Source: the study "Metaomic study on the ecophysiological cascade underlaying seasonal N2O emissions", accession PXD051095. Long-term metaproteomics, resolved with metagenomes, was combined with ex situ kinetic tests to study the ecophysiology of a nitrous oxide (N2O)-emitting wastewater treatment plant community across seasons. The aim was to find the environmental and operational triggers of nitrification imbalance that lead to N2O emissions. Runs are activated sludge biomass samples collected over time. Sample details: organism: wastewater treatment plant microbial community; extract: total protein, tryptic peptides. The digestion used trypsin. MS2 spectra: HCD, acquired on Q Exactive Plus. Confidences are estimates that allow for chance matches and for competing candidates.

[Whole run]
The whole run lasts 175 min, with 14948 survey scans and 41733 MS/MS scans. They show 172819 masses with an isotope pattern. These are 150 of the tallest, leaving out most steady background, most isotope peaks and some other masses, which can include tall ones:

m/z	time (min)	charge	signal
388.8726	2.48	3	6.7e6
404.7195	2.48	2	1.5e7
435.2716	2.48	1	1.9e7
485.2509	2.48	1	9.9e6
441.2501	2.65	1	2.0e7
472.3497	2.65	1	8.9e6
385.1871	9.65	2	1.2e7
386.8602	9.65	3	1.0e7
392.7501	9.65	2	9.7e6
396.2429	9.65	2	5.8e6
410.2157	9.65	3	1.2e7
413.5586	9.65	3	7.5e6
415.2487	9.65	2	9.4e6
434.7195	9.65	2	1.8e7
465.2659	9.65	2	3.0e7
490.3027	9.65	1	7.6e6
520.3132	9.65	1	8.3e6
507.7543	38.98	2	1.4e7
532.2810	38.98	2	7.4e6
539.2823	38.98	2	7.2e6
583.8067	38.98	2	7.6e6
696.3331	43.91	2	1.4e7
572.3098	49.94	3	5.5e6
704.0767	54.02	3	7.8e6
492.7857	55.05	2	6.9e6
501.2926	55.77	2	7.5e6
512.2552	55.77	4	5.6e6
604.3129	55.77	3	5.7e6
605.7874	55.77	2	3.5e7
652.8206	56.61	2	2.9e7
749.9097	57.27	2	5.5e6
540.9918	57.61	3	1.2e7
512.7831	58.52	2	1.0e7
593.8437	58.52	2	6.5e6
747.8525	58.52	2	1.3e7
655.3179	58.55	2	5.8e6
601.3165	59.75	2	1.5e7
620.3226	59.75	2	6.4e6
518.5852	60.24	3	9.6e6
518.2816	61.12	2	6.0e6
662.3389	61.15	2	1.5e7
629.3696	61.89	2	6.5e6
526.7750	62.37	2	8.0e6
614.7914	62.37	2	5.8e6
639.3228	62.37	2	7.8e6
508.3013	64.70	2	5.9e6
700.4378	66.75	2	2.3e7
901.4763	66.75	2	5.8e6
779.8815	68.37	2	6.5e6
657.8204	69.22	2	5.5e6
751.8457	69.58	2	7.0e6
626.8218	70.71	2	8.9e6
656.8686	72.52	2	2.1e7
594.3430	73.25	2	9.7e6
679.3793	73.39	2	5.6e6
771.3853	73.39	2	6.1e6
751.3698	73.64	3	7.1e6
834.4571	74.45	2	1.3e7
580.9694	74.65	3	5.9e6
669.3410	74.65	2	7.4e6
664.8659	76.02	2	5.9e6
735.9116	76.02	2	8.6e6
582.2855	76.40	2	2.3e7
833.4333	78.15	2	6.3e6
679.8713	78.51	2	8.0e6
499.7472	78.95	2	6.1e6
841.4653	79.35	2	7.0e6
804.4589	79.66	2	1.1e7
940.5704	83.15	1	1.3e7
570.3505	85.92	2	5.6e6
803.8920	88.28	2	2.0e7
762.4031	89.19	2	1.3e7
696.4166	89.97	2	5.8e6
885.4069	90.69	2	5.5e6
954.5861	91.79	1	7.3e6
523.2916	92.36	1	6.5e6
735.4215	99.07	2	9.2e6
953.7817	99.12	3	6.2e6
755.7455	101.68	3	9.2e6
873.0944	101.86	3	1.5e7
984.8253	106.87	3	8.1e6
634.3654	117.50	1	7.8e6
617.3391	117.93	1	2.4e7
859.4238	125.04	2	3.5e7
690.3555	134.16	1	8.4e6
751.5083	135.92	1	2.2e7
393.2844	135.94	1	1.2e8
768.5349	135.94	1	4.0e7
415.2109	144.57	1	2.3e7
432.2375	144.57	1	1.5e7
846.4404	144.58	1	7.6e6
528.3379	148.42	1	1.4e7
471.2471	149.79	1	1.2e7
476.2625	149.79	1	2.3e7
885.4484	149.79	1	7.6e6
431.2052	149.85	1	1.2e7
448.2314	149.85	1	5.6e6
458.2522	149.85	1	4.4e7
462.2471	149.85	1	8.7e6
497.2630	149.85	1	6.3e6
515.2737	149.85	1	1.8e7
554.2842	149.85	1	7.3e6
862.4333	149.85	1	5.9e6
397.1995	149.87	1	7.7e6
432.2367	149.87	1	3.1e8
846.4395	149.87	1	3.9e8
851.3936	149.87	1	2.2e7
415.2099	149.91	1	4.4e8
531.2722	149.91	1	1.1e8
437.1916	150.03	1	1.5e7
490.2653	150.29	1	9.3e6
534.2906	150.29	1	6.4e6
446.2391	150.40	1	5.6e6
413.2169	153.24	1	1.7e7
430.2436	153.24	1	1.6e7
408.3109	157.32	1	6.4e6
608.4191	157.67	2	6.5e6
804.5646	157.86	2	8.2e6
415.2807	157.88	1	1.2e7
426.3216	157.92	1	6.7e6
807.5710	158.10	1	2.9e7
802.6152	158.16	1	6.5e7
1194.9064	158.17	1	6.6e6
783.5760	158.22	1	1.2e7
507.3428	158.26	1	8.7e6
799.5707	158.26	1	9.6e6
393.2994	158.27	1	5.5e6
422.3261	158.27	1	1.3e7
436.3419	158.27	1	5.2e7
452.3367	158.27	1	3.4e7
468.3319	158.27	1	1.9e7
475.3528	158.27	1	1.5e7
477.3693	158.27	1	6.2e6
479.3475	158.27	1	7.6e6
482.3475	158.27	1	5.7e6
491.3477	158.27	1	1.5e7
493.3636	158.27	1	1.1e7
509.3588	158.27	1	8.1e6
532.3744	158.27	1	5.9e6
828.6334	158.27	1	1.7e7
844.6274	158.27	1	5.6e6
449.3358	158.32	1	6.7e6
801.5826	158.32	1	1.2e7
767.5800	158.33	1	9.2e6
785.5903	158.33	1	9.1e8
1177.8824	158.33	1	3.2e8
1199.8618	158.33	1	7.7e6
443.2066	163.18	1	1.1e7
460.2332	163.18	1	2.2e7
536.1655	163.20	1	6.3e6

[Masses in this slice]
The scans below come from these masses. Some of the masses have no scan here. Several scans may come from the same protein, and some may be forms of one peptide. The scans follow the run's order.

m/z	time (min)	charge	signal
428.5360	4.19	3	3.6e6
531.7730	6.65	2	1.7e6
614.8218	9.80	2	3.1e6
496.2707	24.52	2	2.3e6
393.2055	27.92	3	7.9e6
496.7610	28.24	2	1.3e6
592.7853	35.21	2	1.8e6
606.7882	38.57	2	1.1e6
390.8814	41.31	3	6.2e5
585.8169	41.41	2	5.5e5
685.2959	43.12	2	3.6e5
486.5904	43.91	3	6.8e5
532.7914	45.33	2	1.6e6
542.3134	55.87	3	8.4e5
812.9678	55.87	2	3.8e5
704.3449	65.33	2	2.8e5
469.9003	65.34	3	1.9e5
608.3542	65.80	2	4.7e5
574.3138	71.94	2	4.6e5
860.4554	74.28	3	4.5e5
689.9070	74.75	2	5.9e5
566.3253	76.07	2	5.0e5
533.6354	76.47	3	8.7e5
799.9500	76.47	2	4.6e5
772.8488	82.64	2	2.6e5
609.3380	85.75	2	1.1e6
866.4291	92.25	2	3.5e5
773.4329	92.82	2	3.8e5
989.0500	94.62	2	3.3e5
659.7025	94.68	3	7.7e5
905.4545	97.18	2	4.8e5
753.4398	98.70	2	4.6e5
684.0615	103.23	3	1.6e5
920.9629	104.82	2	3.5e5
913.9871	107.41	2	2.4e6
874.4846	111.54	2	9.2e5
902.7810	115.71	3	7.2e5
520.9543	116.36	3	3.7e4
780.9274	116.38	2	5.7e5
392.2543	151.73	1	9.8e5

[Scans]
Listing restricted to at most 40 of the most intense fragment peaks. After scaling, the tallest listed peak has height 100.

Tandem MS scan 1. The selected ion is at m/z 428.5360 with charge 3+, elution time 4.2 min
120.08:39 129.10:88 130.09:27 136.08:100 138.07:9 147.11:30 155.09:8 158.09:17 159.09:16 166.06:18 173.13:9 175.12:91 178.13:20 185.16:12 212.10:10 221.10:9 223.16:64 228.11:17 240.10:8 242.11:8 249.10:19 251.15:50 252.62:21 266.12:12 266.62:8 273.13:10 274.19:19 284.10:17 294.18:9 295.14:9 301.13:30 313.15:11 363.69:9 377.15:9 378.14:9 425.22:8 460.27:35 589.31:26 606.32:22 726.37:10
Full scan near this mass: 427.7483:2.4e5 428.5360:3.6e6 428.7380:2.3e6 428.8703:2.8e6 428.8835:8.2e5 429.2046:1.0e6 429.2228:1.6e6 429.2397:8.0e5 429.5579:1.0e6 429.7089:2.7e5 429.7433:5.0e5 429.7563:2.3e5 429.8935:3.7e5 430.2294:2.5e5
Proposed peptides:
#1 YHQEHEWVR (0.99)
Protein: Glycine cleavage system H protein (gcvH, A0ABM8RQS3, Nitrospira defluvii)
Ion assignments:
- 136.08: Imm-Y
- 175.12: y1
- 460.27: y3
- 301.13: b2
- 589.31: y4
- 274.19: y2
- 158.09: y1-NH3
- 159.09: Imm-W
- 273.13: a2
- 726.37: y5
- 363.69: y5²⁺

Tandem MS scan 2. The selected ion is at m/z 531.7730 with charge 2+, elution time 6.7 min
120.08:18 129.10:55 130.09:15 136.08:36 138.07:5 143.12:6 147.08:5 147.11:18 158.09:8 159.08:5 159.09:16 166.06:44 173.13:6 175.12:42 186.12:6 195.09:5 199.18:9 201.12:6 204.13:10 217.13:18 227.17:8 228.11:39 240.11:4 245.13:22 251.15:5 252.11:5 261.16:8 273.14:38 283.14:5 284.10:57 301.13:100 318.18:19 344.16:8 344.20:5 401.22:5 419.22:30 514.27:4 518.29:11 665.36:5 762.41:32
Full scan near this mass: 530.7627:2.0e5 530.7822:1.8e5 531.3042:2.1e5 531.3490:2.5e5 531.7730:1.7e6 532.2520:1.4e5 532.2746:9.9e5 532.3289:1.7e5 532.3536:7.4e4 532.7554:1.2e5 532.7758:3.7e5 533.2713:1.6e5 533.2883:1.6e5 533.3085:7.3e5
Proposed peptides:
#1 YHPFVTGGGK (0.99)
Protein: Copper-containing nitrite reductase (NIDE2534, D8PG56, Nitrospira defluvii)
Ion assignments:
- 301.13: b2
- 129.10: y1-H2O
- 273.14: a2
- 136.08: Imm-Y
- 762.41: y8
- 419.22: y5
- 245.13: internal-PF
- 318.18: y4
- 147.11: y1
- 217.13: internal-PF-CO
- 120.08: Imm-F
- 130.09: y1-NH3
- 518.29: y6
- 204.13: y2
- 261.16: y3
- 201.12: internal-VT
- 186.12: y2-H2O
- 173.13: internal-VT-CO
- 665.36: y7
- 401.22: y5-H2O
- 159.08: internal-TG
- 344.20: internal-PFV

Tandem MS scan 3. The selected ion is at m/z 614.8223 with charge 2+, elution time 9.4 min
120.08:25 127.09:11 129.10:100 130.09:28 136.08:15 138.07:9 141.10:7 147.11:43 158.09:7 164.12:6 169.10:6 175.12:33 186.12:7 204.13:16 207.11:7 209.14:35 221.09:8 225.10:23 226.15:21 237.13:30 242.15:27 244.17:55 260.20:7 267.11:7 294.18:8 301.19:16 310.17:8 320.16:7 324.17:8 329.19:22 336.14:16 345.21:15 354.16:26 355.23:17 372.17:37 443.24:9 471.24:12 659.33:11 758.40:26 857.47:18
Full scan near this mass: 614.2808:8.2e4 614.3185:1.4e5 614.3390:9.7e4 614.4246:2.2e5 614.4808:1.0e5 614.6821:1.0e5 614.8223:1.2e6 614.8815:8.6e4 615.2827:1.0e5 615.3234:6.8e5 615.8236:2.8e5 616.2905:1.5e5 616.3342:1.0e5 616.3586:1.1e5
Proposed peptides:
#1 FSHVVAQDTPK (0.75)
Ion assignments:
- 129.10: y1-H2O
- 244.17: y2
- 147.11: y1
- 372.17: b3
- 130.09: y1-NH3
- 758.40: y7
- 354.16: b3-H2O
- 120.08: Imm-F
- 226.15: y2-H2O
- 857.47: y8
- 345.21: y3
- 471.24: b4
- 659.33: y6
- 443.24: a4
- 207.11: a2

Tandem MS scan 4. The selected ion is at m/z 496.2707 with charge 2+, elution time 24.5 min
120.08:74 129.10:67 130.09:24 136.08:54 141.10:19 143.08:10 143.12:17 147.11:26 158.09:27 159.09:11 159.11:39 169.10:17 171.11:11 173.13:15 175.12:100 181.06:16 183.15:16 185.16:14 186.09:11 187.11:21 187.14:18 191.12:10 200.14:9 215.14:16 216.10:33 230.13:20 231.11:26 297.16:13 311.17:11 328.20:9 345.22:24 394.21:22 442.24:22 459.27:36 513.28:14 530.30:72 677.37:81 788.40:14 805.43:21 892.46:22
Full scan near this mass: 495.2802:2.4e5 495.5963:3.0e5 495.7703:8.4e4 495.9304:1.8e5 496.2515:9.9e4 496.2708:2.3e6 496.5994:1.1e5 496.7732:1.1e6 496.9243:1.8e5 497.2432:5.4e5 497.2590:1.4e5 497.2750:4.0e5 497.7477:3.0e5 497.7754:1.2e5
Proposed peptides:
#1 VSQFANGLR (0.99)
Protein: Acetyl-coenzyme A synthetase (acs, A0A6A7RRR3, Candidatus Accumulibacter)
Ion assignments:
- 175.12: y1
- 677.37: y6
- 120.08: Imm-F
- 530.30: y5
- 159.11: a2
- 459.27: y4
- 216.10: internal-SQ
- 158.09: y1-NH3
- 345.22: y3
- 442.24: y4-NH3
- 892.46: y8
- 187.11: b2
- 805.43: y7
- 169.10: b2-H2O
- 143.12: internal-GL-CO
- 513.28: y5-NH3
- 788.40: y7-NH3
- 297.16: b3-H2O
- 171.11: internal-GL
- 186.09: internal-AN
- 328.20: y3-NH3

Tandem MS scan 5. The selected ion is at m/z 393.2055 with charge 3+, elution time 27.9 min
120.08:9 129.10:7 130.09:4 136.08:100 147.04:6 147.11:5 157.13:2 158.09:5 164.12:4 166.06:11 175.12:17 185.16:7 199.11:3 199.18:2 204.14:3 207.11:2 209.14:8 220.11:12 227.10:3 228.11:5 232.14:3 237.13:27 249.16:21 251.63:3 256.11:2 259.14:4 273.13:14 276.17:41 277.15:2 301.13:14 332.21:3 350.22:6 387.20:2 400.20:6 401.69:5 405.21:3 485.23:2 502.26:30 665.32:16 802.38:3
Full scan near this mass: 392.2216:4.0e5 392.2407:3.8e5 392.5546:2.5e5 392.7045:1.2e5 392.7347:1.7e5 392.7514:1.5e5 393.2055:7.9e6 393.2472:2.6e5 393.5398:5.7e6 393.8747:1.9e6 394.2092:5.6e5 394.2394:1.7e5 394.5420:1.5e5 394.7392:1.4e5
Proposed peptides:
#1 YIVHYPETR (0.99)
Protein: Phosphoenolpyruvate carboxykinase [GTP] (pckG, A0A5S4ER61, Candidatus Accumulibacter)
Ion assignments:
- 136.08: Imm-Y
- 276.17: y2
- 502.26: y4
- 237.13: internal-VH
- 249.16: a2
- 175.12: y1
- 665.32: y5
- 273.13: internal-HY-CO
- 301.13: internal-HY
- 209.14: internal-VH-CO
- 350.22: internal-IVH
- 400.20: internal-VHY
- 401.69: y6²⁺
- 158.09: y1-NH3
- 227.10: internal-PE
- 405.21: y3
- 251.63: y4²⁺
- 802.38: y6
- 199.11: internal-PE-CO
- 277.15: b2
- 387.20: b6²⁺

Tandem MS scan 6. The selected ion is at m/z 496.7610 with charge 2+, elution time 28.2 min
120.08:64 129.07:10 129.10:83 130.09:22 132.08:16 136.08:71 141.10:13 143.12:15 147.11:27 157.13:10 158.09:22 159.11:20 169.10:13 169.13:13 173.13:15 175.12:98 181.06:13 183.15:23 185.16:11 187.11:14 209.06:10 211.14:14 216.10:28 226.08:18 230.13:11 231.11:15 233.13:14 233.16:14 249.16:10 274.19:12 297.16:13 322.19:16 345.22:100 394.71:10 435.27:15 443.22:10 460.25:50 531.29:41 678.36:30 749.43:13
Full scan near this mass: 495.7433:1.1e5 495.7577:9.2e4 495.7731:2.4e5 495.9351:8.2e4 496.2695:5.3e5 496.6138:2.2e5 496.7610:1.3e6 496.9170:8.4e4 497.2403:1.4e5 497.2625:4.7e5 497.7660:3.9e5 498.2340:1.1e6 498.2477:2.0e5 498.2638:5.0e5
Relative to scan 4, the neutral mass is about 0.98 Da heavier. The peaks in common include that scan's b2, y1 and y3. Shifted by that mass: that scan's y4 to 460.25, y5 to 531.29, y6 to 678.36.
Proposed peptides:
#1 VSQFAN(deam)GLR (0.99)
Protein: Acetyl-coenzyme A synthetase (acs, A0A6A7RRR3, Candidatus Accumulibacter)
Ion assignments:
- 345.22: y3
- 175.12: y1
- 120.08: Imm-F
- 460.25: y4
- 531.29: y5
- 678.36: y6
- 216.10: internal-SQ
- 158.09: y1-NH3
- 159.11: a2
- 187.11: b2
- 169.10: b2-H2O
- 297.16: b3-H2O
- 443.22: y4-NH3

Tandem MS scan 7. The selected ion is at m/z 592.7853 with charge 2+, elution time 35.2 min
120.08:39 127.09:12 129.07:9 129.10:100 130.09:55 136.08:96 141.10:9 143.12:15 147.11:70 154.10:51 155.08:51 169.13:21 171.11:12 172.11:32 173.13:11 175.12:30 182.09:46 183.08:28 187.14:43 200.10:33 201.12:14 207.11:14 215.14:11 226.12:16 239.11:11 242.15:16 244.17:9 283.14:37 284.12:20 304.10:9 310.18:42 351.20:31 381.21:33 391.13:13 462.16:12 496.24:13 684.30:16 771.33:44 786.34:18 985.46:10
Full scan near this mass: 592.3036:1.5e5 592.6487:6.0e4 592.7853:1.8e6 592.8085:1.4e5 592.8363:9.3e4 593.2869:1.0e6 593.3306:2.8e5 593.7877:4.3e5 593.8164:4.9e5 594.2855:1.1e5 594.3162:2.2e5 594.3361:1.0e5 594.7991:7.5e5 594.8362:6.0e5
Proposed peptides:
#1 QATISGMDAYK (0.99)
Protein: Acetyl-coenzyme A synthetase (acs, A0A6A7RRR3, Candidatus Accumulibacter)
Ion assignments:
- 129.10: y1-H2O
- 136.08: Imm-Y
- 147.11: y1
- 130.09: y1-NH3
- 182.09: b2-H2O
- 771.33: y7
- 187.14: internal-TI-CO
- 310.18: y2
- 283.14: b3-H2O
- 381.21: y3
- 200.10: b2
- 172.11: a2
- 183.08: b2-NH3
- 284.12: b3-NH3
- 786.34: b8-H2O
- 684.30: y6
- 201.12: internal-IS
- 496.24: y4
- 391.13: internal-SGMD
- 173.13: internal-IS-CO
- 215.14: internal-TI
- 985.46: y9
- 304.10: internal-GMD

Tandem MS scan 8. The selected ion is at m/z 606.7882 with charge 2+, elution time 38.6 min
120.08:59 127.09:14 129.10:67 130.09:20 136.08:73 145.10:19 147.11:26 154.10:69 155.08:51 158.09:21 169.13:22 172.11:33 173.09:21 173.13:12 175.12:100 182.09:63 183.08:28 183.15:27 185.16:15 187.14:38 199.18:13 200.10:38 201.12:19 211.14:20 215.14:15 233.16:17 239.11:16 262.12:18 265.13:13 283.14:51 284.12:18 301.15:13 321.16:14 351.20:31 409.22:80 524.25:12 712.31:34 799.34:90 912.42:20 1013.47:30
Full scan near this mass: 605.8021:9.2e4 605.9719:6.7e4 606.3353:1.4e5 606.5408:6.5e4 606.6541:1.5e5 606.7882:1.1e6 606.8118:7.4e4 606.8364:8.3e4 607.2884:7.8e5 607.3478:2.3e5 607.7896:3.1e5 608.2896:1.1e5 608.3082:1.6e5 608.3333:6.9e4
Proposed peptides:
#1 QATISGMDAYR (0.99)
Protein: a variant or close relative of Acetyl-coenzyme A synthetase (acs, A0A6A7RRR3, Candidatus Accumulibacter)
Ion assignments:
- 175.12: y1
- 799.34: y7
- 409.22: y3
- 136.08: Imm-Y
- 182.09: b2-H2O
- 283.14: b3-H2O
- 155.08: internal-AT-H2O
- 187.14: internal-TI-CO
- 200.10: b2
- 712.31: y6
- 172.11: a2
- 1013.47: y9
- 183.08: b2-NH3
- 173.09: internal-AT
- 158.09: y1-NH3
- 912.42: y8
- 201.12: internal-IS
- 145.10: internal-AT-CO
- 284.12: b3-NH3
- 215.14: internal-TI
- 321.16: y2-NH3
- 301.15: b3
- 173.13: internal-IS-CO
- 524.25: y4

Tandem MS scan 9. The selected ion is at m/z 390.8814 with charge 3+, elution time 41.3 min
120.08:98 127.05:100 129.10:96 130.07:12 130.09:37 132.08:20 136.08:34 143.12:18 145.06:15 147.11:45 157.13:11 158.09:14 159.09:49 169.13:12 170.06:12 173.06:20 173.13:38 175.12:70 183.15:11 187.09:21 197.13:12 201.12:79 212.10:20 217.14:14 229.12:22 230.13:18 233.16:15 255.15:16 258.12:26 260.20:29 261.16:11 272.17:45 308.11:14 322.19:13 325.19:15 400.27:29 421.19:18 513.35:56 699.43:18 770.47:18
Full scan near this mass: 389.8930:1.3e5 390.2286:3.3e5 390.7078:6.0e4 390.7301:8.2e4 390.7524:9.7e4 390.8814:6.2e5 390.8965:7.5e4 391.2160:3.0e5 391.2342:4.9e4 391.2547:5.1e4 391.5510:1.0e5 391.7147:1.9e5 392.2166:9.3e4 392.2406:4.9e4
Proposed peptides:
#1 GDDIAWIKPR (0.99)
Protein: Phosphoenolpyruvate carboxykinase [GTP] (pckG, A0A5S4ER61, Candidatus Accumulibacter)
Ion assignments:
- 175.12: y1
- 513.35: y4
- 159.09: Imm-W
- 272.17: y2
- 400.27: y3
- 173.06: b2
- 699.43: y5
- 770.47: y6
- 255.15: y2-NH3
- 145.06: a2
- 158.09: y1-NH3

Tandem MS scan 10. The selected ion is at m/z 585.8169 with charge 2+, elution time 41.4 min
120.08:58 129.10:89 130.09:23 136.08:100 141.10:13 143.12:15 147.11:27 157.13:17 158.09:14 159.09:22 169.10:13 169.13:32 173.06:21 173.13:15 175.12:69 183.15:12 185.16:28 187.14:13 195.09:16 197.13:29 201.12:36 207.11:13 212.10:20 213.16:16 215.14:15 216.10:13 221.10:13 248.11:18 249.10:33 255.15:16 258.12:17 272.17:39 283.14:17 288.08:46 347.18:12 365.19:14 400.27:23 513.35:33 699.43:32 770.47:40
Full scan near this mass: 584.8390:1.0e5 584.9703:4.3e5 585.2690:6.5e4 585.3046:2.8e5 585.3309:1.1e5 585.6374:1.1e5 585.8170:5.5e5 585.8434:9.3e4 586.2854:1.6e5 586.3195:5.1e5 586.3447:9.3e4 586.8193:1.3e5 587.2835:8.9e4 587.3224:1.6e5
The same neutral mass as scan 9, in a different charge state and at about the same time. Recurring here: that scan's b2, y1, y2, y3, y4, y5 and y6.
Proposed peptides:
#1 GDDIAWIKPR (0.99)
Protein: Phosphoenolpyruvate carboxykinase [GTP] (pckG, A0A5S4ER61, Candidatus Accumulibacter)
Ion assignments:
- 175.12: y1
- 288.08: b3
- 770.47: y6
- 272.17: y2
- 513.35: y4
- 699.43: y5
- 400.27: y3
- 159.09: Imm-W
- 173.06: b2
- 255.15: y2-NH3
- 158.09: y1-NH3

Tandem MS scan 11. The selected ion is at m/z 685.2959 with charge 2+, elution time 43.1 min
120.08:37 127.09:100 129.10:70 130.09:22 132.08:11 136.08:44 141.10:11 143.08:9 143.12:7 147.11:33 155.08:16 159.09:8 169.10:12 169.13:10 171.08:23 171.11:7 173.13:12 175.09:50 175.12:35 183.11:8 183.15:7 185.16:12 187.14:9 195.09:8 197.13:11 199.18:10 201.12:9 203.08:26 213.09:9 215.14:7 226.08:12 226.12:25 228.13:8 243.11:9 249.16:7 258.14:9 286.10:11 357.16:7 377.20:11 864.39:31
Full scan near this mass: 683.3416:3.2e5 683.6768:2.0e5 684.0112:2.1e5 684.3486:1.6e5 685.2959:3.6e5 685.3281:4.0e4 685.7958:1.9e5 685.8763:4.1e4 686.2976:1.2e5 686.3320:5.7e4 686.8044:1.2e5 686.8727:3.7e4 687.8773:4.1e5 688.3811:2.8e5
Proposed peptides:
#1 AMSTDPGAMMTEK (0.90)
Protein: Putative 3-hydroxybutyryl-CoA dehydratase (BN381_400021, R4Z1A1, Candidatus Neomicrothrix)
Ion assignments:
- 129.10: y1-H2O
- 175.09: a2
- 147.11: y1
- 864.39: y8
- 203.08: b2
- 226.12: internal-PGA
- 130.09: y1-NH3
- 377.20: y3
- 258.14: y2-H2O
- 357.16: internal-PGAM

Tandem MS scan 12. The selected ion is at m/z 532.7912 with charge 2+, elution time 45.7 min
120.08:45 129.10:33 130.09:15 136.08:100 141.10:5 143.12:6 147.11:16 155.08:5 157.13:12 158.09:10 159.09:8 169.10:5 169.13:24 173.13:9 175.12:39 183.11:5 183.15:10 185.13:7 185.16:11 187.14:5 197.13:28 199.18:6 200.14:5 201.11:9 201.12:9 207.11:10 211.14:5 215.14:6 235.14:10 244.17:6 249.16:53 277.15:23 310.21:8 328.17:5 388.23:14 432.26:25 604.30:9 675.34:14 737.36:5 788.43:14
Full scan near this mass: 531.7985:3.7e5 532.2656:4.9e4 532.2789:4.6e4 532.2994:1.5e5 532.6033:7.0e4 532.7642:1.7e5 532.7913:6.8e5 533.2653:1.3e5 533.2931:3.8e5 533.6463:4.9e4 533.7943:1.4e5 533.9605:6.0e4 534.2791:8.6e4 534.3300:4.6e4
Proposed peptides:
#1 LYLAGDGSIR (0.99)
Protein: Acetyl-coenzyme A synthetase (acs, A0A6A7RRR3, Candidatus Accumulibacter)
Ion assignments:
- 136.08: Imm-Y
- 249.16: a2
- 175.12: y1
- 432.26: y4
- 277.15: b2
- 788.43: y8
- 675.34: y7
- 157.13: internal-LA-CO
- 158.09: y1-NH3
- 173.13: internal-SI-CO
- 604.30: y6
- 201.12: internal-SI
- 185.13: internal-LA
- 183.11: internal-SI-H2O

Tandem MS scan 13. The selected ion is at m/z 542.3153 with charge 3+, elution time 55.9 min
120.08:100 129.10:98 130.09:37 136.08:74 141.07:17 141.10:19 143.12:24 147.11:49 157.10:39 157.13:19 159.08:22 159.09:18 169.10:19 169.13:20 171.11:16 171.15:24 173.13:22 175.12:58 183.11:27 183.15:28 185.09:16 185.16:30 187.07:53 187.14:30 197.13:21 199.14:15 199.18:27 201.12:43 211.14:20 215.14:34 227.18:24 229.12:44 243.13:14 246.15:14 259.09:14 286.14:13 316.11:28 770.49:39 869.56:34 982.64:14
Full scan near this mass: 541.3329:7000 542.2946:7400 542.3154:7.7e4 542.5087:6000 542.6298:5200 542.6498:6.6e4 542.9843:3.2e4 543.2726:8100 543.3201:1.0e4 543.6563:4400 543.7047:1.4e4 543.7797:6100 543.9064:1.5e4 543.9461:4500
Proposed peptides:
#1 VGEEVEIVGIRPTVK (0.90)
Protein: Elongation factor Tu (tuf, A0ABX1TV32, Candidatus Accumulibacter)
Ion assignments:
- 129.10: a2
- 147.11: y1
- 157.10: b2
- 770.49: y7
- 130.09: y1-NH3
- 869.56: y8
- 316.11: internal-GEE
- 982.64: y9
- 286.14: b3

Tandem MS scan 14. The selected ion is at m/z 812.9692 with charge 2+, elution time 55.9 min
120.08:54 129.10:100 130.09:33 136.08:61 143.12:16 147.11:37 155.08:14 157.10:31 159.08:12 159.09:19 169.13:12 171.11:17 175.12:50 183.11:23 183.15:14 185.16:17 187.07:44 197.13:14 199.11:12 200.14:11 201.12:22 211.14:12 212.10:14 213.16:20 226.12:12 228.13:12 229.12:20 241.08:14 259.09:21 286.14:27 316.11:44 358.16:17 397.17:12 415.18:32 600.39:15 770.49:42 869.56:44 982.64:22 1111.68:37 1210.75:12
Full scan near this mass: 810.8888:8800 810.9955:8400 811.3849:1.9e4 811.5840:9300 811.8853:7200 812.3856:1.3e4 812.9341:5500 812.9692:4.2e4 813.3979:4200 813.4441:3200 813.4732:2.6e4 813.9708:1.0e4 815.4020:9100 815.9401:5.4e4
The same neutral mass as scan 13, in a different charge state and at about the same time. Shared peaks include scan 13's b2, b3, y1, y7, y8 and y9.
Proposed peptides:
#1 VGEEVEIVGIRPTVK (0.99)
Protein: Elongation factor Tu (tuf, A0ABX1TV32, Candidatus Accumulibacter)
Ion assignments:
- 129.10: a2
- 869.56: y8
- 187.07: internal-GE
- 316.11: internal-GEE
- 770.49: y7
- 147.11: y1
- 1111.68: y10
- 130.09: y1-NH3
- 415.18: b4
- 157.10: b2
- 286.14: b3
- 183.11: internal-TV-H2O
- 201.12: internal-TV
- 982.64: y9
- 259.09: internal-EE
- 229.12: internal-EV
- 213.16: internal-IV
- 358.16: internal-EEV
- 185.16: internal-IV-CO
- 171.11: internal-GI
- 143.12: internal-GI-CO
- 600.39: y5
- 241.08: internal-EE-H2O
- 159.08: internal-GE-CO
- 1210.75: y11
- 397.17: b4-H2O
- 199.11: internal-PT

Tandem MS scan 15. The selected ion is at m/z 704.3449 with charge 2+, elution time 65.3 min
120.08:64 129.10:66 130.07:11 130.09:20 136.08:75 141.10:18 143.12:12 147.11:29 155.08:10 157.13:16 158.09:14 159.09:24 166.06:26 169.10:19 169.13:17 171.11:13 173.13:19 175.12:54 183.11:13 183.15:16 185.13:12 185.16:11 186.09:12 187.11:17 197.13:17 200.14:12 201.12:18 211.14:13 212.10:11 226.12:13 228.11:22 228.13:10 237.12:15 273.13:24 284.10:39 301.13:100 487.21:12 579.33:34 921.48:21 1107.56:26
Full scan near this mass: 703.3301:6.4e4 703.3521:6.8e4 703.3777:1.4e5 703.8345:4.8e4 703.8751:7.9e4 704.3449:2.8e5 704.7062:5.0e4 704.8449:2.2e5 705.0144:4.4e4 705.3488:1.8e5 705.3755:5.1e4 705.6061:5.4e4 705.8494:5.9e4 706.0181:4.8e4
Proposed peptides:
#1 YHWGVADYLQR (0.90)
Protein: Pyrophosphate--fructose 6-phosphate 1-phosphotransferase (pfp, A0A0F7KDX2, Nitrosomonas communis)
Ion assignments:
- 301.13: b2
- 136.08: Imm-Y
- 175.12: y1
- 579.33: y4
- 1107.56: y9
- 159.09: Imm-W
- 273.13: a2
- 921.48: y8
- 158.09: y1-NH3
- 487.21: b3
- 228.13: internal-GVA

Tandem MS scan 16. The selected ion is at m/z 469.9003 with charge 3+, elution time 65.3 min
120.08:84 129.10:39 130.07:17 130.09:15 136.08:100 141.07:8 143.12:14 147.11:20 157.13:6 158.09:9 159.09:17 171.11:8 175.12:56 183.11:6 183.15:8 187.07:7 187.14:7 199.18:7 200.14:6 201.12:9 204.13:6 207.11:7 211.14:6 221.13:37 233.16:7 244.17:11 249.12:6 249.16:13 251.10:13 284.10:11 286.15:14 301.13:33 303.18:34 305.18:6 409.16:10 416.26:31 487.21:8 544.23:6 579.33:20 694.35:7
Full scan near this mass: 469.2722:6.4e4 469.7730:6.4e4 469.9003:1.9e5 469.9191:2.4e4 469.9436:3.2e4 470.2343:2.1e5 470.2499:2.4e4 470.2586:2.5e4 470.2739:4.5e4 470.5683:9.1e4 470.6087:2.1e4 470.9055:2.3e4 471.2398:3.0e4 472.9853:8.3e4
The same neutral mass as scan 15, in a different charge state and at about the same time. Recurring here: that scan's b2, b3, y1 and y4.
Proposed peptides:
#1 YHWGVADYLQR (0.99)
Protein: Pyrophosphate--fructose 6-phosphate 1-phosphotransferase (pfp, A0A0F7KDX2, Nitrosomonas communis)
Ion assignments:
- 136.08: Imm-Y
- 175.12: y1
- 303.18: y2
- 301.13: b2
- 416.26: y3
- 579.33: y4
- 159.09: Imm-W
- 143.12: internal-VA-CO
- 286.15: y2-NH3
- 158.09: y1-NH3
- 487.21: b3
- 171.11: internal-VA
- 694.35: y5
- 187.07: internal-AD
- 544.23: b4

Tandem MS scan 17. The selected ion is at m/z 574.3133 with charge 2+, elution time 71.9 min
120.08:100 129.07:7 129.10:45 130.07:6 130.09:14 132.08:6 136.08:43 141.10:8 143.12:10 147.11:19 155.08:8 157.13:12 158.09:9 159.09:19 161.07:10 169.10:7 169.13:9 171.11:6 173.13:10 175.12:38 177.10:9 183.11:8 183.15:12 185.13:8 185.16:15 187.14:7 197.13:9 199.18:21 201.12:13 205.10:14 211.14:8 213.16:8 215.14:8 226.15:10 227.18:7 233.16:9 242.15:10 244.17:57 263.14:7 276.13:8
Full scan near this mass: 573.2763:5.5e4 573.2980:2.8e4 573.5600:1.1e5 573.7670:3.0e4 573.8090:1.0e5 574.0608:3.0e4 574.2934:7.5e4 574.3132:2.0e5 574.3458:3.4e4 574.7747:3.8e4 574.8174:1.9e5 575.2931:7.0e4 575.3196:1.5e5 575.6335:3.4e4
Proposed peptides:
#1 GMFGAIIVDPK (0.60)
#2 RMRTTPVMR (0.05)
Another sequence also explains some of the peaks.
Protein: Copper-containing nitrite reductase (NIDE2534, D8PG56, Nitrospira defluvii), if the peptide is right
Ion assignments, taking the likeliest candidate:
- 120.08: Imm-F
- 244.17: y2
- 129.10: y1-H2O
- 147.11: y1
- 130.09: y1-NH3
- 161.07: a2
- 242.15: internal-GAI
- 226.15: y2-H2O
- 276.13: internal-FGA

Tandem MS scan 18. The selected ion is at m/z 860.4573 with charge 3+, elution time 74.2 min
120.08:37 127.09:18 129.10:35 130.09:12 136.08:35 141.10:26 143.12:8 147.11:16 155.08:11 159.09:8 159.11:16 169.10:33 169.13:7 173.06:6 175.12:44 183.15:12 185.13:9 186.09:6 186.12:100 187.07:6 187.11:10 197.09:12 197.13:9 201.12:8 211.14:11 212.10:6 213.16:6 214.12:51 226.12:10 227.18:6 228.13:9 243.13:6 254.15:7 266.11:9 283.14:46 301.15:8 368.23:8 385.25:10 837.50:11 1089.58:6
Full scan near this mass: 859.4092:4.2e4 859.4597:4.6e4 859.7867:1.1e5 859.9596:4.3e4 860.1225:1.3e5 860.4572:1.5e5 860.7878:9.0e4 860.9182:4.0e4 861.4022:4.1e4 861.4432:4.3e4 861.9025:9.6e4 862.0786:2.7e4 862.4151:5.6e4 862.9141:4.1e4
Proposed peptides:
#1 NVSVGDELQSGQGAEIRPGNALPLR as its M+2 isotope (0.90)
Protein: Large ribosomal subunit protein uL2 (rplB, R4Z258, Candidatus Neomicrothrix)
Ion assignments:
- 186.12: a2
- 214.12: b2
- 283.14: b3-H2O
- 175.12: y1
- 169.10: internal-VS-H2O
- 127.09: internal-PG-CO
- 159.11: internal-VS-CO
- 197.09: b2-NH3
- 183.15: internal-LP-CO
- 837.50: y8
- 155.08: internal-PG
- 211.14: internal-LP
- 187.11: internal-VS
- 385.25: y3
- 185.13: internal-AL
- 301.15: b3
- 368.23: y3-NH3
- 243.13: internal-EL
- 173.06: internal-GD
- 186.09: internal-GQ

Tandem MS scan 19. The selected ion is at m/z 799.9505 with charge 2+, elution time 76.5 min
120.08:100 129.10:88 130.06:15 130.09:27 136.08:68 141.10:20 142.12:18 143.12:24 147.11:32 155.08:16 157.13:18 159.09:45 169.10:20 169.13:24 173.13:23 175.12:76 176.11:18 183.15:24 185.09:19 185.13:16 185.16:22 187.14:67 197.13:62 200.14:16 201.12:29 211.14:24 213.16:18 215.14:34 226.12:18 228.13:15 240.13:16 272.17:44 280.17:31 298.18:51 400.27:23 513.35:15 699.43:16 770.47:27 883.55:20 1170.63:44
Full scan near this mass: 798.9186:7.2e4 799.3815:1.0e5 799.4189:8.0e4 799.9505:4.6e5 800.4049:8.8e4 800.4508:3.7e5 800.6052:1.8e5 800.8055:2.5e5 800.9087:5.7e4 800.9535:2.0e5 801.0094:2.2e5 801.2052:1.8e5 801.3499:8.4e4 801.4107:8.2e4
Compared with scan 9, the neutral mass is about 428.26 Da heavier. Shared peaks include scan 9's y1, y2, y3, y4, y5 and y6.
Proposed peptides:
#1 ITTIGDDIAWIKPR (0.99)
Protein: Phosphoenolpyruvate carboxykinase [GTP] (pckG, A0A5S4ER61, Candidatus Accumulibacter)
Ion assignments:
- 175.12: y1
- 187.14: a2
- 197.13: b2-H2O
- 298.18: b3-H2O
- 159.09: Imm-W
- 1170.63: y10
- 272.17: y2
- 215.14: b2
- 770.47: y6
- 400.27: y3
- 883.55: y7
- 157.13: internal-IA-CO
- 699.43: y5
- 185.13: internal-IA
- 513.35: y4

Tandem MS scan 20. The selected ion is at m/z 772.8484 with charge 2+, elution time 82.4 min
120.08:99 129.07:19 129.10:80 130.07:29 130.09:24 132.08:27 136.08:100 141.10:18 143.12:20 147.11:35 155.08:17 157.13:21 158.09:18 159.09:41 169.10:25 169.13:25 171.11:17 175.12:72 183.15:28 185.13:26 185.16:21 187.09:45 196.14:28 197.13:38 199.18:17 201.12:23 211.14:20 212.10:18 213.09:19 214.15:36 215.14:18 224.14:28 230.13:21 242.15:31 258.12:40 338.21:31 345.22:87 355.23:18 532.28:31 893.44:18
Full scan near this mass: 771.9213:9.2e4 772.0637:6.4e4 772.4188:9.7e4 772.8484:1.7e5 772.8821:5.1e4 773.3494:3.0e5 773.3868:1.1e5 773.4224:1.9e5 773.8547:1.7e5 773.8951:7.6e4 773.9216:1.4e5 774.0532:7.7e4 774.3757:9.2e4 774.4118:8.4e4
Proposed peptides: no confident match

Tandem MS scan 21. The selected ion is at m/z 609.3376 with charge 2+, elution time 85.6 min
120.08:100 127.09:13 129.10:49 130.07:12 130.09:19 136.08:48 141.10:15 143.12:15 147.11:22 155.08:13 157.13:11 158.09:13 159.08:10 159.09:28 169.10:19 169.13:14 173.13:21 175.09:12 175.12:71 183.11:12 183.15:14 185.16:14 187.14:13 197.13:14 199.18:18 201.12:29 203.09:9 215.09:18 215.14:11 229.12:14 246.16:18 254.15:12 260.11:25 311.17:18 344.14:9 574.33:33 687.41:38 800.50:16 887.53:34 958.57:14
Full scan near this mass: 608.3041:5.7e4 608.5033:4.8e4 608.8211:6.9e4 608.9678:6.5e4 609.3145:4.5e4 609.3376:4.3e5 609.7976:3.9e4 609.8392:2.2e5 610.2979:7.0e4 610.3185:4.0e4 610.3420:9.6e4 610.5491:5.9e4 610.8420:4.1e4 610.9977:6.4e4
Proposed peptides:
#1 AGMASILSQLAR (0.99)
Protein: a variant or close relative of Large ribosomal subunit protein uL4 (rplD, A0A6A7RXQ5, Candidatus Accumulibacter)
Ion assignments:
- 175.12: y1
- 687.41: y6
- 887.53: y8
- 574.33: y5
- 260.11: b3
- 246.16: y2
- 800.50: y7
- 958.57: y9
- 158.09: y1-NH3

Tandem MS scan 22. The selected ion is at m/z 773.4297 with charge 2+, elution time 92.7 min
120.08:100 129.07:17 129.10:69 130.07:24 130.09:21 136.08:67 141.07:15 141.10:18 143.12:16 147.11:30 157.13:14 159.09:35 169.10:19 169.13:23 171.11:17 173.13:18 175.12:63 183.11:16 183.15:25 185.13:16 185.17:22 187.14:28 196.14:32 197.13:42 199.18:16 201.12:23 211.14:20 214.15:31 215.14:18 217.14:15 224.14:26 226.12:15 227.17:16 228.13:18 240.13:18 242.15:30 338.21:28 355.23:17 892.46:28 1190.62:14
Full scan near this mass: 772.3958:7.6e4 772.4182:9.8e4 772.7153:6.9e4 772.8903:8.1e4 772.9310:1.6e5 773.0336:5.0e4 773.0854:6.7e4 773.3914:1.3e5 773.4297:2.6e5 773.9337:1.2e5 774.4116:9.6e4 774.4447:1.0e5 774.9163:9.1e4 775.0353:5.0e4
Proposed peptides:
#1 QLLAQVSQFANGLR as its M+1 isotope (0.40)
Protein: Acetyl-coenzyme A synthetase (acs, A0A6A7RRR3, Candidatus Accumulibacter), if the peptide is right
Ion assignments:
- 120.08: Imm-F
- 175.12: y1
- 214.15: a2
- 242.15: b2
- 892.46: y8
- 338.21: b3-NH3
- 224.14: b2-H2O
- 355.23: b3
- 1190.62: y11

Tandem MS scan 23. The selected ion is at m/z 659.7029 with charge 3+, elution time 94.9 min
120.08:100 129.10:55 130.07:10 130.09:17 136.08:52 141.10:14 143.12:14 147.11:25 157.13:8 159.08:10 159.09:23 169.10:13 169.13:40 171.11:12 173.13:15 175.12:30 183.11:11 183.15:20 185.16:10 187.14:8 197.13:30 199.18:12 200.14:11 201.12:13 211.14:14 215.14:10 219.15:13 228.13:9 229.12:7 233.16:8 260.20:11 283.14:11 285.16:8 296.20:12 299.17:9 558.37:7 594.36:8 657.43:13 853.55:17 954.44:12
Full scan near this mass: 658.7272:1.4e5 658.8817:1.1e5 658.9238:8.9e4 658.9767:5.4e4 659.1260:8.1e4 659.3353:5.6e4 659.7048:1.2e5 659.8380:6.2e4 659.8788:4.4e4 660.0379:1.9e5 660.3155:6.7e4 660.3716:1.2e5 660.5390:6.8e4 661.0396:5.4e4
Proposed peptides:
#1 DAFGHAQLGGVAPVVANIIK (0.90)
Protein: Pyrophosphate--fructose 6-phosphate 1-phosphotransferase (pfp, A0A0F7KDX2, Nitrosomonas communis)
Ion assignments:
- 120.08: Imm-F
- 129.10: y1-H2O
- 147.11: y1
- 853.55: y8
- 130.09: y1-NH3
- 657.43: y6
- 954.44: b10
- 296.20: internal-PVV
- 260.20: y2
- 159.08: a2
- 228.13: internal-LGG
- 299.17: internal-QLG
- 187.14: y3²⁺
- 285.16: internal-VAN
- 594.36: internal-PVVANI
- 558.37: y5

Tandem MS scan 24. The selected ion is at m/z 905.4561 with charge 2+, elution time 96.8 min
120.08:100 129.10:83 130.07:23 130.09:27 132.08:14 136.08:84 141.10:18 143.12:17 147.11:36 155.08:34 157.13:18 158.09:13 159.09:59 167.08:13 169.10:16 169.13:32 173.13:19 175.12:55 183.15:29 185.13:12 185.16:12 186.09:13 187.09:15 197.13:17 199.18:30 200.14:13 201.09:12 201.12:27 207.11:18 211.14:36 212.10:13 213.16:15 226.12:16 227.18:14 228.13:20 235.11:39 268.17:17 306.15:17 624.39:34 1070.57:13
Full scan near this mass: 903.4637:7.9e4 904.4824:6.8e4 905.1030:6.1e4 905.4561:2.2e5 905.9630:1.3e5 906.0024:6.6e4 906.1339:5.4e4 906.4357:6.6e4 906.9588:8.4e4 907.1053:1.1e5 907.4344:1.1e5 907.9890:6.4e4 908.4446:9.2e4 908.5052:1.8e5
Proposed peptides:
#1 YAAWTFNGQFPGPVVR (0.90)
Protein: Copper-containing nitrite reductase (NIDE2534, D8PG56, Nitrospira defluvii)
Ion assignments:
- 120.08: Imm-F
- 136.08: Imm-Y
- 159.09: Imm-W
- 175.12: y1
- 235.11: b2
- 624.39: y6
- 207.11: a2
- 306.15: b3
- 1070.57: y10
- 158.09: y1-NH3

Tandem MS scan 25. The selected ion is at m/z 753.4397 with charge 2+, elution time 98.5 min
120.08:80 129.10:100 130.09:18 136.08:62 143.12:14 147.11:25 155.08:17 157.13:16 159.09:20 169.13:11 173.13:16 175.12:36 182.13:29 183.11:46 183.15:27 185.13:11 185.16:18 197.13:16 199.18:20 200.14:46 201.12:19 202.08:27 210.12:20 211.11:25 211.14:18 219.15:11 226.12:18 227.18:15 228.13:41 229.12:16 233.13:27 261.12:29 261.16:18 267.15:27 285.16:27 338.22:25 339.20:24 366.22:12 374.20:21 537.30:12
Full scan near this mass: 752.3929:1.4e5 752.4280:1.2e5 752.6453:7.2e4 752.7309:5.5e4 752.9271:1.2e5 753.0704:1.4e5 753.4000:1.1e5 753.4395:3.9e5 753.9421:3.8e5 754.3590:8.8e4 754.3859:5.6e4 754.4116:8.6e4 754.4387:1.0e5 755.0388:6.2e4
Proposed peptides:
#1 QVGVPYIIVYLNK (0.90)
Protein: Elongation factor Tu (tuf, A0ABX1TV32, Candidatus Accumulibacter)
Ion assignments:
- 129.10: y1-H2O
- 136.08: Imm-Y
- 200.14: a2
- 228.13: b2
- 285.16: b3
- 267.15: b3-H2O
- 147.11: y1
- 211.11: b2-NH3
- 374.20: internal-PYI
- 210.12: b2-H2O
- 130.09: y1-NH3
- 261.16: y2
- 537.30: y4
- 366.22: b4-H2O

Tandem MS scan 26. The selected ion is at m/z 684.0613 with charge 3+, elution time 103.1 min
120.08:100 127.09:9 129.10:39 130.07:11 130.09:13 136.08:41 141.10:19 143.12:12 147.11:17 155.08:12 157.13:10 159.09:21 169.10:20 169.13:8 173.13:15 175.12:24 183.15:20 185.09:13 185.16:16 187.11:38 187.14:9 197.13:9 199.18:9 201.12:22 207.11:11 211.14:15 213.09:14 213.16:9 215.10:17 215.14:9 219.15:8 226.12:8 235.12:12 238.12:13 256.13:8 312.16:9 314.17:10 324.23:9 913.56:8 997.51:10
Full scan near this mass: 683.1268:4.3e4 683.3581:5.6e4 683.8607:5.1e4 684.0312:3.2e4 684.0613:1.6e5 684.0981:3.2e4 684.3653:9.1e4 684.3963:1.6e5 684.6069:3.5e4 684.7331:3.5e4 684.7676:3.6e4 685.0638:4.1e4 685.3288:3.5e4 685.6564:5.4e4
Proposed peptides: none found

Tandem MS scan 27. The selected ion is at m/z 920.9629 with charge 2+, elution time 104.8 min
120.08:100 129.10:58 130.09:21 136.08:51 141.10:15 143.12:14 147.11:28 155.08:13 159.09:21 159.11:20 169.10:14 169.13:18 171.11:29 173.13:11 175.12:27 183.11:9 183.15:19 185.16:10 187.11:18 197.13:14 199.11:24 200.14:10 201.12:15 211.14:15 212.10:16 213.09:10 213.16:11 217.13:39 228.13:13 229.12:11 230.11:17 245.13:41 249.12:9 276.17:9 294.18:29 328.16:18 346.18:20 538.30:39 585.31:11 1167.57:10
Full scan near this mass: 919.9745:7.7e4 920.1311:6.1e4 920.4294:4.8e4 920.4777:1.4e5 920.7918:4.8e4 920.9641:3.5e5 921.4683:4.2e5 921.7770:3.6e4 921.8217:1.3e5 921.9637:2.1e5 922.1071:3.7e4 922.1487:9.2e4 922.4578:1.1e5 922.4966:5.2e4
Proposed peptides:
#1 TPFTQVLDESNAPFFK (0.90)
Protein: a variant or close relative of Acetyl-coenzyme A synthetase (acs, A0A6A7RRR3, Candidatus Accumulibacter)
Ion assignments:
- 120.08: Imm-F
- 129.10: y1-H2O
- 538.30: y4
- 294.18: y2
- 171.11: a2
- 147.11: y1
- 199.11: b2
- 130.09: y1-NH3
- 346.18: b3
- 328.16: b3-H2O
- 1167.57: y10
- 276.17: y2-H2O

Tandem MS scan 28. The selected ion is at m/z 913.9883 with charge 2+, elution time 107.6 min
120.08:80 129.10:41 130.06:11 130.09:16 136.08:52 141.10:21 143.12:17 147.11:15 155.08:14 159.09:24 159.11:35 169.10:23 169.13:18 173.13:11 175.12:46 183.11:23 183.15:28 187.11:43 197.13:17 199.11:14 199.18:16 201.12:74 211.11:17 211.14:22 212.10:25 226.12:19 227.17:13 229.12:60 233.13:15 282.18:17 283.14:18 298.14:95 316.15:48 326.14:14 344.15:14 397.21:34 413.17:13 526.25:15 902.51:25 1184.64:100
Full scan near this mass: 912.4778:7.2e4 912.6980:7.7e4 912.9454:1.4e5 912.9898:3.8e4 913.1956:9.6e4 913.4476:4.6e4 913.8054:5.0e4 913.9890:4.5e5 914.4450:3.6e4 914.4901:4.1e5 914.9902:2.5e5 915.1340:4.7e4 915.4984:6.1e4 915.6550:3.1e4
Proposed peptides:
#1 DLSVEVPNAPQIFLER (0.90)
Protein: Protein-export protein SecB (secB, A0A5S4EMZ9, Candidatus Accumulibacter)
Ion assignments:
- 1184.64: y10
- 298.14: b3-H2O
- 120.08: Imm-F
- 201.12: a2
- 229.12: b2
- 316.15: b3
- 175.12: y1
- 187.11: internal-SV
- 159.11: internal-SV-CO
- 397.21: b4-H2O
- 212.10: internal-PN
- 902.51: y7
- 169.10: internal-AP
- 141.10: internal-AP-CO
- 226.12: internal-PQ
- 169.13: internal-VP-CO
- 283.14: internal-PNA
- 197.13: internal-VP
- 211.11: b2-H2O
- 526.25: b5-H2O

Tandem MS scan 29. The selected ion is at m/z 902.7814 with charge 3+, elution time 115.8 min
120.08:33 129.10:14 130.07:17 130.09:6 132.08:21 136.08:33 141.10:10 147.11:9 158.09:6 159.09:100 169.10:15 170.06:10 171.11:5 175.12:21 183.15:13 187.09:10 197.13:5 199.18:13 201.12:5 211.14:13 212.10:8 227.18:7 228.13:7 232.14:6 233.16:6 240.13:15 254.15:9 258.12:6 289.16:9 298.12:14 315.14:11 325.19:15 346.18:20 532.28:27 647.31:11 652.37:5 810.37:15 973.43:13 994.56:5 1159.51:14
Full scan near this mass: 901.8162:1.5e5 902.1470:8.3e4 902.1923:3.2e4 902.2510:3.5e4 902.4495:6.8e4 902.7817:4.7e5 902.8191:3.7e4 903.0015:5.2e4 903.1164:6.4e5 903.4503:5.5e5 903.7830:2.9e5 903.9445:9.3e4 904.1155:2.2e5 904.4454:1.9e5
Proposed peptides:
#1 LLGTVGEPINPAAWQWYYDSVGGGR (0.90)
Protein: Acetyl-coenzyme A synthetase (acs, A0A6A7RRR3, Candidatus Accumulibacter)
Ion assignments:
- 159.09: Imm-W
- 136.08: Imm-Y
- 532.28: y6
- 175.12: y1
- 346.18: y4
- 169.10: internal-PA
- 810.37: y8
- 325.19: internal-PIN
- 240.13: internal-PAA
- 1159.51: y10
- 973.43: y9
- 183.15: internal-PI-CO
- 199.18: a2
- 211.14: internal-PI
- 647.31: y7
- 315.14: internal-WQ
- 141.10: internal-PA-CO
- 289.16: y3
- 212.10: internal-NP
- 227.18: b2
- 228.13: internal-IN
- 158.09: y1-NH3
- 232.14: y2
- 258.12: internal-AW
- 652.37: b7-H2O
- 171.11: internal-LG
- 994.56: b10
- 201.12: internal-TV

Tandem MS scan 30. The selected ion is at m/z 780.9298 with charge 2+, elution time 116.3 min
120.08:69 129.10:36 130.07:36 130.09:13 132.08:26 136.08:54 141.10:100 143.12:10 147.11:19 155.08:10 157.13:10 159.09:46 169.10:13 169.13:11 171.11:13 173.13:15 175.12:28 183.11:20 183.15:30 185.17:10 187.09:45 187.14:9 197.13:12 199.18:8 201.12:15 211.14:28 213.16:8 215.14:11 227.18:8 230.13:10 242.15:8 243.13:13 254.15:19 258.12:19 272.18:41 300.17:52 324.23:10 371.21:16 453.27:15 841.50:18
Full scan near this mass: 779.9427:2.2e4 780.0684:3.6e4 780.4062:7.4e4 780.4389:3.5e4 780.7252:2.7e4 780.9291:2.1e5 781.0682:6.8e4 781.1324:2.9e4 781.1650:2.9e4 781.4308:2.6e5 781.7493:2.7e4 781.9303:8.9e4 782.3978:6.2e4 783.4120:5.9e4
Proposed peptides:
#1 LWAWYPILELEK (0.90)
Protein: Cytochrome c oxidase (B(O/a)3-type) chain II (ACCUM_0636, A0A5S4EK33, Candidatus Accumulibacter)
Ion assignments:
- 136.08: Imm-Y
- 300.17: b2
- 159.09: Imm-W
- 272.18: a2
- 129.10: y1-H2O
- 147.11: y1
- 841.50: y7
- 371.21: b3
- 453.27: internal-PILE
- 130.09: y1-NH3
- 324.23: internal-PIL

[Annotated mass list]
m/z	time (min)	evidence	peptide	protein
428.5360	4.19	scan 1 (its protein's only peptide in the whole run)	YHQEHEWVR	gcvH (rests on one peptide)
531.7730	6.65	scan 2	YHPFVTGGGK	Copper-containing nitrite reductase (D8PG56)
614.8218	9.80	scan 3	FSHVVAQDTPK (uncertain)	-
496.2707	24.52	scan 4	VSQFANGLR	acs
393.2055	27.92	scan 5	YIVHYPETR	pckG
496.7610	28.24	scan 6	VSQFAN(deam)GLR	acs
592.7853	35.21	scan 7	QATISGMDAYK	acs
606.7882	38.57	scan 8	QATISGMDAYR	a variant or close relative of acs
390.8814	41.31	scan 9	GDDIAWIKPR	pckG
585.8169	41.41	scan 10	GDDIAWIKPR	pckG
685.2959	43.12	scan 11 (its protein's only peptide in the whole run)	AMSTDPGAMMTEK	Putative 3-hydroxybutyryl-CoA dehydratase (R4Z1A1) (rests on one peptide)
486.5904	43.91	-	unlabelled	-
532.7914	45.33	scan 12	LYLAGDGSIR	acs
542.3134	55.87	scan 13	VGEEVEIVGIRPTVK	tuf
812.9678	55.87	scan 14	VGEEVEIVGIRPTVK	tuf
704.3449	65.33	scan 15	YHWGVADYLQR	pfp
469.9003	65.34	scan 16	YHWGVADYLQR	pfp
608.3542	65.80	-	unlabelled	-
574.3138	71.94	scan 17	GMFGAIIVDPK (uncertain)	Copper-containing nitrite reductase (D8PG56), if the peptide is right
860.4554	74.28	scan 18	NVSVGDELQSGQGAEIRPGNALPLR as its M+2 isotope	rplB
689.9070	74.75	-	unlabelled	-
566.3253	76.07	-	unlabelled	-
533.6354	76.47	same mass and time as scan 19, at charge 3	ITTIGDDIAWIKPR	pckG
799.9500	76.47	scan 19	ITTIGDDIAWIKPR	pckG
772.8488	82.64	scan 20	unlabelled	-
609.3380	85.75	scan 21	AGMASILSQLAR	a variant or close relative of rplD
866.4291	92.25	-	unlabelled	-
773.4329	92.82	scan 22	QLLAQVSQFANGLR as its M+1 isotope (only a guess)	acs, if the peptide is right
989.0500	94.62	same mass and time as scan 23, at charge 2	DAFGHAQLGGVAPVVANIIK	pfp
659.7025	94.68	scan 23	DAFGHAQLGGVAPVVANIIK	pfp
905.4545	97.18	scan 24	YAAWTFNGQFPGPVVR	Copper-containing nitrite reductase (D8PG56)
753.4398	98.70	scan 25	QVGVPYIIVYLNK	tuf
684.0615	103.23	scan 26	unlabelled	-
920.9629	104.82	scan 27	TPFTQVLDESNAPFFK	a variant or close relative of acs
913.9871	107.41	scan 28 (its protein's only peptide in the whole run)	DLSVEVPNAPQIFLER	secB (rests on one peptide)
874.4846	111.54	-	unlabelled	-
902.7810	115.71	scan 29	LLGTVGEPINPAAWQWYYDSVGGGR	acs
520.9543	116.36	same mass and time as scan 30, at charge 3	LWAWYPILELEK	Cytochrome c oxidase (B(O/a)3-type) chain II (A0A5S4EK33)
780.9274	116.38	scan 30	LWAWYPILELEK	Cytochrome c oxidase (B(O/a)3-type) chain II (A0A5S4EK33)
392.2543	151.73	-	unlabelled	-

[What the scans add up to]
- Scans 2 and 24: 2 peptides of Copper-containing nitrite reductase (NIDE2534, D8PG56, Nitrospira defluvii). These scans cover residues 60-75 and 204-213 of its 323 residues. Scan 17 may belong here too.
- Scans 4, 6, 7, 8, 12, 27 and 29: 6 peptides of Acetyl-coenzyme A synthetase (acs, A0A6A7RRR3, Candidatus Accumulibacter) or of its close relatives. Scan 22 may belong here too.
- Scans 5, 9, 10 and 19: 3 peptides of Phosphoenolpyruvate carboxykinase [GTP] (pckG, A0A5S4ER61, Candidatus Accumulibacter). These scans cover residues 201-209 and 290-303 of its 612 residues.
- Scans 13, 14 and 25: 2 peptides of Elongation factor Tu (tuf, A0ABX1TV32, Candidatus Accumulibacter). These scans cover residues 125-137 and 241-255 of its 396 residues.
- Scans 15, 16 and 23: 2 peptides of Pyrophosphate--fructose 6-phosphate 1-phosphotransferase (pfp, A0A0F7KDX2, Nitrosomonas communis). These scans cover residues 264-283 and 290-300 of its 419 residues.